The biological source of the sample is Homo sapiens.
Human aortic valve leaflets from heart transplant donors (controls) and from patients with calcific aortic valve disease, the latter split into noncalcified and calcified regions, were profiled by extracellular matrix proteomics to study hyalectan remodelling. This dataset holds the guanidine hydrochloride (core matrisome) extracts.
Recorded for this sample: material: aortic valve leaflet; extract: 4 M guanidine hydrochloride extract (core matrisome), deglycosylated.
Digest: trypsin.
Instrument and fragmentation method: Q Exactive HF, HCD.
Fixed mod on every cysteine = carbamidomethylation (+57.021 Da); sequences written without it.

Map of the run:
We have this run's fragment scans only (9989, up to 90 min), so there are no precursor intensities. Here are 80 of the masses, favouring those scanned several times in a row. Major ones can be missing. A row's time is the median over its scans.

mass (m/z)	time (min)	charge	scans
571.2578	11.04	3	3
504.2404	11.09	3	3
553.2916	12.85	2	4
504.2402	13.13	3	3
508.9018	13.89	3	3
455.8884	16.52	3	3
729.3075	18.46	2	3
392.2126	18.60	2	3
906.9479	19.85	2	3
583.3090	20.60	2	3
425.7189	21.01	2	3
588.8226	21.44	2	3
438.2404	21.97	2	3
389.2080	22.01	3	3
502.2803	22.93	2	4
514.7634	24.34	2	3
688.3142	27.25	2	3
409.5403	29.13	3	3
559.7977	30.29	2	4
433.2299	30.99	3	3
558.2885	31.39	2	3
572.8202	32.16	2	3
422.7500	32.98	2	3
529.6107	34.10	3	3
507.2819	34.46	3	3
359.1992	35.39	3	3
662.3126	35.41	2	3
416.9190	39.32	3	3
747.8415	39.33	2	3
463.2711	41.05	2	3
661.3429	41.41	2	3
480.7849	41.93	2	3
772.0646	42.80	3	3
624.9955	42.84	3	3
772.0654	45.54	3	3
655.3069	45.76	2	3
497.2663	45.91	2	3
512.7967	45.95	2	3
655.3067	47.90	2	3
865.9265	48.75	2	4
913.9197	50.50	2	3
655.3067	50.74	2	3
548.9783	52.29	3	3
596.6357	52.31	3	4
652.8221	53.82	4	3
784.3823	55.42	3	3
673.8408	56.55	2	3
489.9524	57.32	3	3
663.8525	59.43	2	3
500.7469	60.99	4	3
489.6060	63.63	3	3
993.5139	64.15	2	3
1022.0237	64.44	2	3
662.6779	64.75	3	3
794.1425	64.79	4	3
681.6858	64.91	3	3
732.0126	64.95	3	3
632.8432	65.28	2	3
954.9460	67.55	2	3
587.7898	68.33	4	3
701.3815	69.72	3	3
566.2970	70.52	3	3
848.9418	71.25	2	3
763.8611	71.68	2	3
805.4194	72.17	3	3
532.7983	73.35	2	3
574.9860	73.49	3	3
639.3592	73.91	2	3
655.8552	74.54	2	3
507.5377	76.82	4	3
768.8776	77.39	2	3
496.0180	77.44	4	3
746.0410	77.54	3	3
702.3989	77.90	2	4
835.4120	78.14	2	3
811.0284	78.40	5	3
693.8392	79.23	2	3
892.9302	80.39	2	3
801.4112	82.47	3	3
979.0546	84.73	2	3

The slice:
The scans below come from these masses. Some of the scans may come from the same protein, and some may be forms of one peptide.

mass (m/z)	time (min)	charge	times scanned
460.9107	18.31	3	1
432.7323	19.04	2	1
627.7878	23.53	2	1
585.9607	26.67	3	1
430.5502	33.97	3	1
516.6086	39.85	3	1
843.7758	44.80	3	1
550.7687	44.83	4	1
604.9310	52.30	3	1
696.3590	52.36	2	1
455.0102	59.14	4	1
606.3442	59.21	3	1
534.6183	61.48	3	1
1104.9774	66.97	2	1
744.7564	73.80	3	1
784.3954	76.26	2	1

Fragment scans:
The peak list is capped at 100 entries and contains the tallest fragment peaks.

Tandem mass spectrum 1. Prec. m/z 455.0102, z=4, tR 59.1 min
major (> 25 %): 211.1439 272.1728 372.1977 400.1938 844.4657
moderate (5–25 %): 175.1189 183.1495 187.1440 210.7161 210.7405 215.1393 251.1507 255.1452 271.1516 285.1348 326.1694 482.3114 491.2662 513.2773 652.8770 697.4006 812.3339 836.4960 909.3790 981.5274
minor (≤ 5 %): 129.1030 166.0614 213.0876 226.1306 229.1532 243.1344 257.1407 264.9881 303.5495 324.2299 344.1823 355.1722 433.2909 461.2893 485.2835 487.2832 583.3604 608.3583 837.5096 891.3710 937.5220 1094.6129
Proposed sequence: RNEIPLIHFNTPIPR (confidence 0.99)
Peak annotations:
y1: 175.1189
IP-CO internal: 183.1495
IP internal: 211.1439
EI-CO internal: 215.1393
EI internal: 243.1344
IH internal: 251.1507
y2-NH3: 255.1452
b4²⁺: 257.1407
b2: 271.1516
y2: 272.1728
HF internal: 285.1348
IPL internal: 324.2299
a3: 372.1977
b3: 400.1938
PLIH internal: 461.2893
y4: 482.3114
a4: 485.2835
b8²⁺: 487.2832
y8²⁺: 491.2662
b4: 513.2773
y5: 583.3604
PLIHF internal: 608.3583
y11²⁺: 652.8770
y6: 697.4006
b7: 836.4960
y7: 844.4657
y8: 981.5274
y9: 1094.6129

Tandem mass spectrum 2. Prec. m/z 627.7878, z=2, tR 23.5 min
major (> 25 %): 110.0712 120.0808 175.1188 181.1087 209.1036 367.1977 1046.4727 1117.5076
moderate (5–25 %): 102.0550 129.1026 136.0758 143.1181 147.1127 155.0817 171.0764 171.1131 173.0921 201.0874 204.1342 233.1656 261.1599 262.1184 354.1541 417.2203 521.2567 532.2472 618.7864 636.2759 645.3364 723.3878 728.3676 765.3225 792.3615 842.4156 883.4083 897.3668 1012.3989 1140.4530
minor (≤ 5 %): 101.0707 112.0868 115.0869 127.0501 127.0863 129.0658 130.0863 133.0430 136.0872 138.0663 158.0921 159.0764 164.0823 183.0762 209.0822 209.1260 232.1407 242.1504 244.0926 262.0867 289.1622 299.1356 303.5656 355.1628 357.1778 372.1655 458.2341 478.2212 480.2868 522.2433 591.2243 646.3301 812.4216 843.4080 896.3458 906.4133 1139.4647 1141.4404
Proposed sequence: HAYCSNLSFR (confidence 0.99)
Peak annotations:
imm(H): 110.0712
imm(R-NH3): 112.0868
imm(F): 120.0808
imm(C(cam)): 133.0430
imm(Y): 136.0758
y1-NH3: 158.0921
y1: 175.1188
a2: 181.1087
b2: 209.1036
b3-H2O: 354.1541
b3: 372.1655
prec-H2O²⁺: 618.7864
y7: 883.4083
y8: 1046.4727
y9: 1117.5076

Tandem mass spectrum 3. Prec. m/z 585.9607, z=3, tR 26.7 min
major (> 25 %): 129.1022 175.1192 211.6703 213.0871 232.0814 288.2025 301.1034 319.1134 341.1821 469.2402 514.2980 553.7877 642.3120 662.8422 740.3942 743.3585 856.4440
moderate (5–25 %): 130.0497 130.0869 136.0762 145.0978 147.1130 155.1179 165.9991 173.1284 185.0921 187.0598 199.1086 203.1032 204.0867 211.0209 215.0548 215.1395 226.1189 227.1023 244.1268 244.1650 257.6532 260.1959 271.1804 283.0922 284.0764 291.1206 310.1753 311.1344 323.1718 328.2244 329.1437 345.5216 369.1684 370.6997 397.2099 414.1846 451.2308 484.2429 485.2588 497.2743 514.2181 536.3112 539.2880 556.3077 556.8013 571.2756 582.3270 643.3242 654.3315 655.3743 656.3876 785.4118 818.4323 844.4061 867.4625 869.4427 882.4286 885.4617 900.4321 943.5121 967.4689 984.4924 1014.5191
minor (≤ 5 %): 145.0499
Proposed sequence: NN[+0.9840]SIPDKQITASSSYK as its M+2 isotope (confidence 0.70); or N[+0.9840]NSIPDKQITASSSYK as its M+2 isotope (confidence 0.15)
Peak annotations (best match):
y1-H2O: 129.1022
y1-NH3: 130.0869
imm(Y): 136.0762
y1: 147.1130
y3²⁺: 199.1086
y2: 310.1753
PDK internal: 341.1821
y3: 397.2099
PDKQ internal: 469.2402
y4: 484.2429
y10²⁺: 556.8013
y5: 571.2756
PDKQI internal: 582.3270
y6: 642.3120
y12-NH3²⁺: 654.3315
y12²⁺: 662.8422
y7: 743.3585
y8: 856.4440
y9-NH3: 967.4689
y9: 984.4924

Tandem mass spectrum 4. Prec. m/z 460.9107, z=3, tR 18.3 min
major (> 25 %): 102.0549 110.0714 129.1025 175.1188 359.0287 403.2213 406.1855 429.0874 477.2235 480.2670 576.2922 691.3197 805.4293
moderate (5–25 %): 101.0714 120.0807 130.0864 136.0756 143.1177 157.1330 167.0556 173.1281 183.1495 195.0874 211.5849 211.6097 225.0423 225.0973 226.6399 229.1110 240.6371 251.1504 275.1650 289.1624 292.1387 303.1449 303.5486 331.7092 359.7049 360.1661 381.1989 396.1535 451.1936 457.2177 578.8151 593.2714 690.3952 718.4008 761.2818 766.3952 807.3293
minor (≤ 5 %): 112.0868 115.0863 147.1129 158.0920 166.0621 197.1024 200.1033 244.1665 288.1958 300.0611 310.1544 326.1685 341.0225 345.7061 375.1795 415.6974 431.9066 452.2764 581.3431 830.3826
Proposed sequence: SHRVPLDVACAR (confidence 0.99)
Peak annotations:
imm(H): 110.0714
imm(R-NH3): 112.0868
y1-NH3: 158.0920
y1: 175.1188
a2: 197.1024
b2: 225.0973
b4²⁺: 240.6371
b5²⁺: 289.1624
PLD internal: 326.1685
b6²⁺: 345.7061
b3: 381.1989
b7²⁺: 403.2213
y3: 406.1855
y4: 477.2235
b4: 480.2670
y5: 576.2922
y10²⁺: 578.8151
y6: 691.3197
b7: 805.4293

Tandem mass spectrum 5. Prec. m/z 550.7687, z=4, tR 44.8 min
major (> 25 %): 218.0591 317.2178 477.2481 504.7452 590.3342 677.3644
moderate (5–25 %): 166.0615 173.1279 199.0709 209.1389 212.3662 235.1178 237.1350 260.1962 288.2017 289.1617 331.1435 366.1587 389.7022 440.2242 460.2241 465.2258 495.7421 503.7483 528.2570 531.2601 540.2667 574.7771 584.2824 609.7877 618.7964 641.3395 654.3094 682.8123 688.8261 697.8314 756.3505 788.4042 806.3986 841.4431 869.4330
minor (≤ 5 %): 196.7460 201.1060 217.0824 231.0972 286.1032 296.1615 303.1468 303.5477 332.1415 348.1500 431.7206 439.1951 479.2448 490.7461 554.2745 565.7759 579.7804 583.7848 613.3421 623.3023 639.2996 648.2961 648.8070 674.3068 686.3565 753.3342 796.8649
Proposed sequence: MPHVQYIHTEASESLCGLK (confidence 0.99)
Peak annotations:
SE-H2O internal: 199.0709
a2: 201.1060
HV-CO internal: 209.1389
SE internal: 217.0824
CG internal: 218.0591
TE internal: 231.0972
PH internal: 235.1178
HV internal: 237.1350
y2: 260.1962
y3: 317.2178
LCG internal: 331.1435
b3-H2O: 348.1500
b3: 366.1587
HTEA internal: 439.1951
y4-NH3: 460.2241
b4: 465.2258
y4: 477.2481
b8²⁺: 503.7483
HVQY internal: 528.2570
b9²⁺: 554.2745
y5: 590.3342
b10-H2O²⁺: 609.7877
b10²⁺: 618.7964
b11²⁺: 654.3094
y6: 677.3644
b12-H2O²⁺: 688.8261
b12²⁺: 697.8314
b13-H2O²⁺: 753.3342
b6: 756.3505
y7-H2O: 788.4042
b14-H2O²⁺: 796.8649
y7: 806.3986
a7: 841.4431
b7: 869.4330

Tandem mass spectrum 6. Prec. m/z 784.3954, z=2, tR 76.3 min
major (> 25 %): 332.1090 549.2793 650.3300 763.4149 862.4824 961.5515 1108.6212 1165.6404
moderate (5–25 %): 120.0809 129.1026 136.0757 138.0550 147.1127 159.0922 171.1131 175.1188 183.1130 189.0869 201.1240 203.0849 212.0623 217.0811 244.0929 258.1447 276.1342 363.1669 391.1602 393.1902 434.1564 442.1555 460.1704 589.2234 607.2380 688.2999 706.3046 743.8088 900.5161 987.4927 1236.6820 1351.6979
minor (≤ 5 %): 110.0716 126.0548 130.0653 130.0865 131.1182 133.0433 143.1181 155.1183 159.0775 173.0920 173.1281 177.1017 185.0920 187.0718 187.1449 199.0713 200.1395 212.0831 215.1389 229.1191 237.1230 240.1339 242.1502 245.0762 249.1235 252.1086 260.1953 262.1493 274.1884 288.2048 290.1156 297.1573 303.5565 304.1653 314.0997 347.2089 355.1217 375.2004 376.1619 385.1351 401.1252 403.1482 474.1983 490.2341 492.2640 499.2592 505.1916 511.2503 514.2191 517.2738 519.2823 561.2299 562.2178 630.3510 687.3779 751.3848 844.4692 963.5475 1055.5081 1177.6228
Proposed sequence: SEDAGFVVITGVMSR (confidence 0.99)
Peak annotations:
imm(F): 120.0809
TG internal: 159.0775
y1: 175.1188
DA internal: 187.0718
IT-CO internal: 187.1449
a2: 189.0869
b2-H2O: 199.0713
IT internal: 215.1389
b2: 217.0811
TGV-H2O internal: 240.1339
DAG internal: 244.0929
ED internal: 245.0762
TGV internal: 258.1447
y2: 262.1493
AGF internal: 276.1342
GFV internal: 304.1653
b3-H2O: 314.0997
b3: 332.1090
AGFV internal: 375.2004
y3-NH3: 376.1619
b4-H2O: 385.1351
DAGF internal: 391.1602
y3: 393.1902
b4: 403.1482
b5-H2O: 442.1555
b5: 460.1704
y4: 492.2640
y5: 549.2793
b6-H2O: 589.2234
b6: 607.2380
y6: 650.3300
b7-H2O: 688.2999
b7: 706.3046
y7: 763.4149
y8-H2O: 844.4692
y8: 862.4824
y9: 961.5515
y10: 1108.6212
y11: 1165.6404
y12: 1236.6820
y13: 1351.6979

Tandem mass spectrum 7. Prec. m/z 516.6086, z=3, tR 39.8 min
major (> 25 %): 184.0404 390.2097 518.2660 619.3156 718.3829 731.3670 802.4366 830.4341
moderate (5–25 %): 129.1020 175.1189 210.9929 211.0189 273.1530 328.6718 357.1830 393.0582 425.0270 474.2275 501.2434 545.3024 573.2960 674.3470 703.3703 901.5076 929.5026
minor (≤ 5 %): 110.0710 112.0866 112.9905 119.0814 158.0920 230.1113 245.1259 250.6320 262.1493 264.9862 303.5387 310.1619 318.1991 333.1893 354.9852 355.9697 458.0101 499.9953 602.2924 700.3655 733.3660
Proposed sequence: RMWVTGVVTQGASR (confidence 0.99)
Peak annotations:
imm(R-NH3): 112.0866
y1-NH3: 158.0920
y1: 175.1189
TQ internal: 230.1113
y2-NH3: 245.1259
y5-H2O²⁺: 250.6320
y2: 262.1493
y6²⁺: 310.1619
b5-H2O²⁺: 328.6718
y3: 333.1893
b6-H2O²⁺: 357.1830
y4: 390.2097
b3: 474.2275
y5-NH3: 501.2434
y5: 518.2660
a4: 545.3024
b4: 573.2960
y6-NH3: 602.2924
y6: 619.3156
b5: 674.3470
a6: 703.3703
y7: 718.3829
b6: 731.3670
a7: 802.4366
b7: 830.4341
a8: 901.5076
b8: 929.5026

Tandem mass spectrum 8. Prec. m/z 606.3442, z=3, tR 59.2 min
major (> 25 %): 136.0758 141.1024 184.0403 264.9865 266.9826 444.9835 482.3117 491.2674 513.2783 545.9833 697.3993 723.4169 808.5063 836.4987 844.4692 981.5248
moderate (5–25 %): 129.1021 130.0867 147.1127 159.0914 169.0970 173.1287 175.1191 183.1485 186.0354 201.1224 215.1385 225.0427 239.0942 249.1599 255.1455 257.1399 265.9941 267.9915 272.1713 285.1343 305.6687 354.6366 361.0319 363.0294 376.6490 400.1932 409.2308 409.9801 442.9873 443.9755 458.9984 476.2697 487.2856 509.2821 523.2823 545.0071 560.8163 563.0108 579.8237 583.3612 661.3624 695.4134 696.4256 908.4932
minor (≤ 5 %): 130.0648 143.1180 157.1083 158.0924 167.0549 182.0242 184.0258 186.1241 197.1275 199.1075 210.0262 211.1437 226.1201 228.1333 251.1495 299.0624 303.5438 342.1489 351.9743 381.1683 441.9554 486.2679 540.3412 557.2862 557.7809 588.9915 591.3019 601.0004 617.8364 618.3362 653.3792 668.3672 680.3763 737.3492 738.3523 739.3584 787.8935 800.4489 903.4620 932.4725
The same neutral mass as scan 1, in a different charge state and at about the same time. The peaks in common include that scan's y1, y2, y4, y5, y6, y7, y8 and y8²⁺.
Proposed sequence: RNEIPLIHFNTPIPR (confidence 0.99)
Peak annotations:
y1-H2O: 157.1083
y1-NH3: 158.0924
y1: 175.1191
y2-NH3: 255.1455
b4²⁺: 257.1399
y2: 272.1713
b5²⁺: 305.6687
b3: 400.1932
y4: 482.3117
b8²⁺: 487.2856
y8²⁺: 491.2674
b4: 513.2783
b9²⁺: 560.8163
y5: 583.3612
b10²⁺: 617.8364
b10²⁺ M+1: 618.3362
b11²⁺: 668.3672
y6-NH3: 680.3763
y6: 697.3993
b6: 723.4169
a7: 808.5063
b7: 836.4987
y7: 844.4692
y8: 981.5248

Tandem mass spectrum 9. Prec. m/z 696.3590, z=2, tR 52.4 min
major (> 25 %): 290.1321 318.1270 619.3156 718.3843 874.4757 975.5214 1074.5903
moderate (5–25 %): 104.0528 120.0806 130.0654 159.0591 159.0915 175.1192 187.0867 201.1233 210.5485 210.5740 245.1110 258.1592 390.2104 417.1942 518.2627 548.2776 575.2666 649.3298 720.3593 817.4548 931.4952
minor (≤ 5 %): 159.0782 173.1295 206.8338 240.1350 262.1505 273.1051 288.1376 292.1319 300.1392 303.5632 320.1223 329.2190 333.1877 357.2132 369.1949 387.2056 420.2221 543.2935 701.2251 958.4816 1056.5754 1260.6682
Compared with scan 7, this peptide measures about 156.10 Da lighter. Recurring here: scan 7's y1, y2, y3, y4, y5, y6 and y7. Shifted by that mass: scan 7's b3 to 318.1270 (b2 here), b4 to 417.1942 (b3 here), b6 to 575.2666 (b5 here).
Proposed sequence: MWVTGVVTQGASR (confidence 0.99)
Peak annotations:
imm(M): 104.0528
TG internal: 159.0782
imm(W): 159.0915
VT-CO internal: 173.1295
y1: 175.1192
VT internal: 201.1233
y2: 262.1505
a2: 290.1321
b2: 318.1270
y3: 333.1877
VTGV internal: 357.2132
WVT-H2O internal: 369.1949
WVT internal: 387.2056
y4: 390.2104
b3: 417.1942
y5: 518.2627
b5: 575.2666
y6: 619.3156
y7: 718.3843
y8: 817.4548
y9: 874.4757
y10: 975.5214
y11-H2O: 1056.5754
y11: 1074.5903
y12: 1260.6682

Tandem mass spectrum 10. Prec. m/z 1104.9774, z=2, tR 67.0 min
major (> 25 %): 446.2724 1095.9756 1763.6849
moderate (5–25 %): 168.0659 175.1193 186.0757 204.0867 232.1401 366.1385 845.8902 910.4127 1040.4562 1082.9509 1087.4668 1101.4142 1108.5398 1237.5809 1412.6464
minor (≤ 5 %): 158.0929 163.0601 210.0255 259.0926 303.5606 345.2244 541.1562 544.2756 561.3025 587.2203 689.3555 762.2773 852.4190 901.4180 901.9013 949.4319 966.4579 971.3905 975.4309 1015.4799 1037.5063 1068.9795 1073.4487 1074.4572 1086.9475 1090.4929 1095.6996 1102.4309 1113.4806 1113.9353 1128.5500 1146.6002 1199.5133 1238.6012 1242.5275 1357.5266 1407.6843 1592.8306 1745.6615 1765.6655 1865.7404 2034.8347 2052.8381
Proposed sequence: YGSWTEECQEYSKDTLGR (confidence 0.90)
Peak annotations:
y1-NH3: 158.0929
y1: 175.1193
y2: 232.1401
EE internal: 259.0926
y3: 345.2244
y4: 446.2724
y5-NH3: 544.2756
y5: 561.3025
prec-H2O²⁺: 1095.9756
b14-H2O: 1745.6615
b14: 1763.6849
b17: 2034.8347

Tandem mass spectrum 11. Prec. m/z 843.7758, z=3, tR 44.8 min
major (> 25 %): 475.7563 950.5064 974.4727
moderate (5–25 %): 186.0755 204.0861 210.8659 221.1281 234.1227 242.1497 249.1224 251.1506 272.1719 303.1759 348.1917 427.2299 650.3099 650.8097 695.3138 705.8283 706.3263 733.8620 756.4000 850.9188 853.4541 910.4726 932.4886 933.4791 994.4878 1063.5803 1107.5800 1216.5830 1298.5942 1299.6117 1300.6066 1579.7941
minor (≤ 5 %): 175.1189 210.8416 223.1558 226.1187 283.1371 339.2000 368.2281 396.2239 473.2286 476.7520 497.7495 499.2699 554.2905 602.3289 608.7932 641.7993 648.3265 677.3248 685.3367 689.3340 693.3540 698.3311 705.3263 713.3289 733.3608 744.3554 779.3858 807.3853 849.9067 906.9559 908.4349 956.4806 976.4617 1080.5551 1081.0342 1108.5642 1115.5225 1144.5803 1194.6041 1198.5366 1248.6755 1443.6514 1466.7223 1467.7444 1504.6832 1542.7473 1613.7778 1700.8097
Proposed sequence: LHPTATASSQLSSNALPPGPGLEQR (confidence 0.99)
Peak annotations:
y1: 175.1189
a2: 223.1558
QL internal: 242.1497
b2: 251.1506
y2: 303.1759
NALP internal: 396.2239
y8²⁺: 427.2299
y9²⁺: 475.7563
b10²⁺: 497.7495
b11²⁺: 554.2905
y5: 602.3289
b14-H2O²⁺: 689.3340
b15²⁺: 733.8620
y7: 756.4000
y8: 853.4541
b19-H2O²⁺: 906.9559
y18-H2O²⁺: 910.4726
y9-H2O: 932.4886
y9-NH3: 933.4791
y9: 950.5064
b10: 994.4878
y10: 1063.5803
b11: 1107.5800
b12: 1194.6041
y12: 1248.6755
b15: 1466.7223
b16: 1579.7941

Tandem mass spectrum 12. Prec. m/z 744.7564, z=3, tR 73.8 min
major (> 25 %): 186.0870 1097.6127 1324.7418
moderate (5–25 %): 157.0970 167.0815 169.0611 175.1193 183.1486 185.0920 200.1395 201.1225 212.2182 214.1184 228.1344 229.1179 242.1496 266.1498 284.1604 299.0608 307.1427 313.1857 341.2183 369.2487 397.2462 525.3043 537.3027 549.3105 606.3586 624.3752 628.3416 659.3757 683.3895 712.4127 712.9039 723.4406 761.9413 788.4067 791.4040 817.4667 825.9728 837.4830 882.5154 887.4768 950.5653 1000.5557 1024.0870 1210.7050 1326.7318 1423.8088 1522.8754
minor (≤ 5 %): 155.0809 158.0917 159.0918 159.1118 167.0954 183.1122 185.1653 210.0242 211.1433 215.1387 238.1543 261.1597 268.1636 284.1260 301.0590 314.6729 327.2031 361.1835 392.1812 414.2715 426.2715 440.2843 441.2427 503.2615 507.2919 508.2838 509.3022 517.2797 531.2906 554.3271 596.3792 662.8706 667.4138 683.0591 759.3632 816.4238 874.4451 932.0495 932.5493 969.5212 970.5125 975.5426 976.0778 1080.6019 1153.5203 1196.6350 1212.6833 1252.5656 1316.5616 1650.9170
Proposed sequence: GQPSVLQVVNLPIVERPVCK (confidence 0.99)
Peak annotations:
PS-CO internal: 157.0970
a2: 158.0917
PS-H2O internal: 167.0815
b2-NH3: 169.0611
LP-CO internal: 183.1486
PS internal: 185.0920
b2: 186.0870
QV-CO internal: 200.1395
VE-CO internal: 201.1225
LP internal: 211.1433
VN internal: 214.1184
QV internal: 228.1344
VE internal: 229.1179
LQ internal: 242.1496
PSV-H2O internal: 266.1498
PSV internal: 284.1604
y2: 307.1427
VVN internal: 313.1857
QVV internal: 327.2031
VLQ internal: 341.2183
PSVL internal: 397.2462
VVNL internal: 426.2715
VLQV internal: 440.2843
QVVN internal: 441.2427
y4: 503.2615
PSVLQ internal: 525.3043
y9²⁺: 549.3105
PSVLQV internal: 624.3752
y11²⁺: 662.8706
y18³⁺: 683.0591
y18³⁺ M+1: 683.3895
y12²⁺: 712.4127
y13²⁺: 761.9413
y6: 788.4067
y14-NH3²⁺: 817.4667
y14²⁺: 825.9728
y15²⁺: 882.5154
y7: 887.4768
y16²⁺: 932.0495
y16²⁺ M+1: 932.5493
y8: 1000.5557
y18²⁺: 1024.0870
y9-NH3: 1080.6019
y9: 1097.6127
y10: 1210.7050
y11: 1324.7418
y12: 1423.8088
y13: 1522.8754
y14: 1650.9170

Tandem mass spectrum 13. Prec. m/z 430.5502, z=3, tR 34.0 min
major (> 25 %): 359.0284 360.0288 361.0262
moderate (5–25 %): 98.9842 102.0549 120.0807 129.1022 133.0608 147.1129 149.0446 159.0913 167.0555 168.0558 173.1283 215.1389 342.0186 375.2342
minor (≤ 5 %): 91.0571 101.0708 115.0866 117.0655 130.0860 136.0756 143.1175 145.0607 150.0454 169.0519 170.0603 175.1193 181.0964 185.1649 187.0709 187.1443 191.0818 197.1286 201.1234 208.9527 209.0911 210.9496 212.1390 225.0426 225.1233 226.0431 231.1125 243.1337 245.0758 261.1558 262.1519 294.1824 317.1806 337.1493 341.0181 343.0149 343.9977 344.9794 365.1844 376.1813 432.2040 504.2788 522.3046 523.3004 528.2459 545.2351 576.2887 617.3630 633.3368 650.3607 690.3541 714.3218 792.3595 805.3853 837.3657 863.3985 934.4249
Proposed sequence: IELEDWKDNK (confidence 0.90)
Peak annotations:
imm(E): 102.0549
y1-H2O: 129.1022
y1-NH3: 130.0860
y1: 147.1129
imm(W): 159.0913
a2: 215.1389
b2-H2O: 225.1233
b2: 243.1337
y2: 261.1558
y3: 376.1813
y4: 504.2788
y5: 690.3541
y6: 805.3853
y7: 934.4249

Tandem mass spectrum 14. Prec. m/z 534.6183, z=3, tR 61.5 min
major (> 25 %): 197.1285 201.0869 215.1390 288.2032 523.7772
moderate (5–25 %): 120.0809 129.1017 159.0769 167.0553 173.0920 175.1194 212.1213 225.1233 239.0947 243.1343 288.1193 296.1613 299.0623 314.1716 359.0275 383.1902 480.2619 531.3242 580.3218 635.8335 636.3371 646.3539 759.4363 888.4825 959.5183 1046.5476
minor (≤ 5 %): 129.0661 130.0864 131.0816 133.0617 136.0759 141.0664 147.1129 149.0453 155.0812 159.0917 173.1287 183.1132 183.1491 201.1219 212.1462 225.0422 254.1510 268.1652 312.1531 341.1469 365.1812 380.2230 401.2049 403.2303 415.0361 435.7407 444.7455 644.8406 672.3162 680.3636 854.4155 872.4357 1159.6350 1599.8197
Proposed sequence: ELAELSAELDKDLR (confidence 0.99)
Peak annotations:
SA-CO internal: 131.0816
SA-H2O internal: 141.0664
SA internal: 159.0769
AE-CO internal: 173.0920
LS-CO internal: 173.1287
y1: 175.1194
LS-H2O internal: 183.1132
AE internal: 201.0869
LS internal: 201.1219
a2: 215.1390
b2-H2O: 225.1233
b2: 243.1343
SAE internal: 288.1193
y2: 288.2032
b3-H2O: 296.1613
b3: 314.1716
y6²⁺: 380.2230
AELS internal: 401.2049
y3: 403.2303
y7-H2O²⁺: 435.7407
y7²⁺: 444.7455
y8²⁺: 480.2619
y9²⁺: 523.7772
y4: 531.3242
y10²⁺: 580.3218
y11-H2O²⁺: 635.8335
y11-H2O²⁺ M+1: 636.3371
y11²⁺: 644.8406
y5: 646.3539
y12²⁺: 680.3636
y6: 759.4363
y7: 888.4825
y8: 959.5183
y9: 1046.5476
y10: 1159.6350

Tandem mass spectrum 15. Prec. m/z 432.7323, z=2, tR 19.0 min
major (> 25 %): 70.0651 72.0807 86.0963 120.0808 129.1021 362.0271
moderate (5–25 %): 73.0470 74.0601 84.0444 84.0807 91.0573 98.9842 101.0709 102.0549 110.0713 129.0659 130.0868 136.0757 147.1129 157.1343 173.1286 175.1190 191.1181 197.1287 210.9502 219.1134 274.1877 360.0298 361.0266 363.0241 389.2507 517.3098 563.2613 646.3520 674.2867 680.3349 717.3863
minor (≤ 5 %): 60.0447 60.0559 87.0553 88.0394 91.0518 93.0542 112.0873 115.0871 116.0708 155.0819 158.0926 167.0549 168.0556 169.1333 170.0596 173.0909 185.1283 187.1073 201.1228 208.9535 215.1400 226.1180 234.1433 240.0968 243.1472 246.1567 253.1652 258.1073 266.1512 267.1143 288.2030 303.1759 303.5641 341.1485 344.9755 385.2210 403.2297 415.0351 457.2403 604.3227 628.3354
Proposed sequence: FAEQTLR (confidence 0.99)
Peak annotations:
imm(T): 74.0601
imm(E-H2O): 84.0444
imm(L/I): 86.0963
imm(Q): 101.0709
imm(E): 102.0549
imm(R-NH3): 112.0873
imm(F): 120.0808
y1-NH3: 158.0926
y1: 175.1190
a2: 191.1181
b2: 219.1134
y2: 288.2030
y3: 389.2507
y4: 517.3098
y5-H2O: 628.3354
y5: 646.3520
y6: 717.3863

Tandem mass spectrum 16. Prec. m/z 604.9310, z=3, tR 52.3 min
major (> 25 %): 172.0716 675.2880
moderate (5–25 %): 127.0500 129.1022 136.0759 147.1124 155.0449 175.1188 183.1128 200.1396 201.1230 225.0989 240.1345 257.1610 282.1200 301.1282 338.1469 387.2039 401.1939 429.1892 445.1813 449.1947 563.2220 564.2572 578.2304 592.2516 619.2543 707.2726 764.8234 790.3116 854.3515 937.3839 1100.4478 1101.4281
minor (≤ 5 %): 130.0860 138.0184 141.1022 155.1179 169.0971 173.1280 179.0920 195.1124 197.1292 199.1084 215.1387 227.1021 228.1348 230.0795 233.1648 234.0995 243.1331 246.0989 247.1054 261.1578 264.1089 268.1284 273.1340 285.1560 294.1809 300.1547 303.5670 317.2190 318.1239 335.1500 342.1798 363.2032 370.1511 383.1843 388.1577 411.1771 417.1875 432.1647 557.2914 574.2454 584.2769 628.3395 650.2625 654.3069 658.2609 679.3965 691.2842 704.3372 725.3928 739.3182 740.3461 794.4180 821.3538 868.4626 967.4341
Proposed sequence: GNIFGSHYFDPENCR (confidence 0.99)
Peak annotations:
imm(Y): 136.0759
b2-NH3: 155.0449
b2: 172.0716
y1: 175.1188
PE-CO internal: 199.1084
NI-CO internal: 200.1396
y3²⁺: 225.0989
PE internal: 227.1021
NI internal: 228.1348
IF-CO internal: 233.1648
a3: 257.1610
IF internal: 261.1578
GSH-H2O internal: 264.1089
b3-NH3: 268.1284
HY-CO internal: 273.1340
GSH internal: 282.1200
b3: 285.1560
HY internal: 301.1282
y2-NH3: 318.1239
y2: 335.1500
y5²⁺: 338.1469
FGSH internal: 429.1892
y3-NH3: 432.1647
GSHY internal: 445.1813
y3: 449.1947
HYFD internal: 563.2220
y4: 578.2304
y9²⁺: 619.2543
y5-NH3: 658.2609
y5: 675.2880
y11²⁺: 691.2842
y12²⁺: 764.8234
y6: 790.3116
y13²⁺: 821.3538
y7: 937.3839
y8: 1100.4478

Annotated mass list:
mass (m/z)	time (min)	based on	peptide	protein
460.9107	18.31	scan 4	SHRVPLDVACAR	PLEC
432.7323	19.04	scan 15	FAEQTLR	PLEC
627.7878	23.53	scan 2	HAYCSNLSFR	CRLF1
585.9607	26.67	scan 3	NN[+0.9840]SIPDKQITASSSYK as its M+2 isotope (uncertain)	MFGE8
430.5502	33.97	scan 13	IELEDWKDNK	ANGPTL3
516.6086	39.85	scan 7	RMWVTGVVTQGASR	MFGE8
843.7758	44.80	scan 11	LHPTATASSQLSSNALPPGPGLEQR	LTBP2
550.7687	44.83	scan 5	MPHVQYIHTEASESLCGLK	TIMP3
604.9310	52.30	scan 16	GNIFGSHYFDPENCR	FGF23
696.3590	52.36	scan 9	MWVTGVVTQGASR	MFGE8
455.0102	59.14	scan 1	RNEIPLIHFNTPIPR	FGF23
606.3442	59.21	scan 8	RNEIPLIHFNTPIPR	FGF23
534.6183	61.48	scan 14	ELAELSAELDKDLR	SORBS3
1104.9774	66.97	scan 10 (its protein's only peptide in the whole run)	YGSWTEECQEYSKDTLGR	IL5RA (rests on one peptide)
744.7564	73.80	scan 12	GQPSVLQVVNLPIVERPVCK	F2
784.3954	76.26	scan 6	SEDAGFVVITGVMSR	FGF23

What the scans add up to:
- Scans 1, 6, 8 and 16: 3 peptides of Fibroblast growth factor 23 (FGF23, Q9GZV9). These scans cover residues 77-91, 100-114 and 161-175 of its 251 residues.
- Scans 3, 7 and 9: 3 peptides of Lactadherin (MFGE8, Q08431). These scans cover residues 135-148 and 238-253 of its 387 residues.
- Scans 4 and 15: 2 peptides of Plectin (PLEC, Q15149). These scans cover residues 2310-2316 and 3286-3297 of its 4684 residues.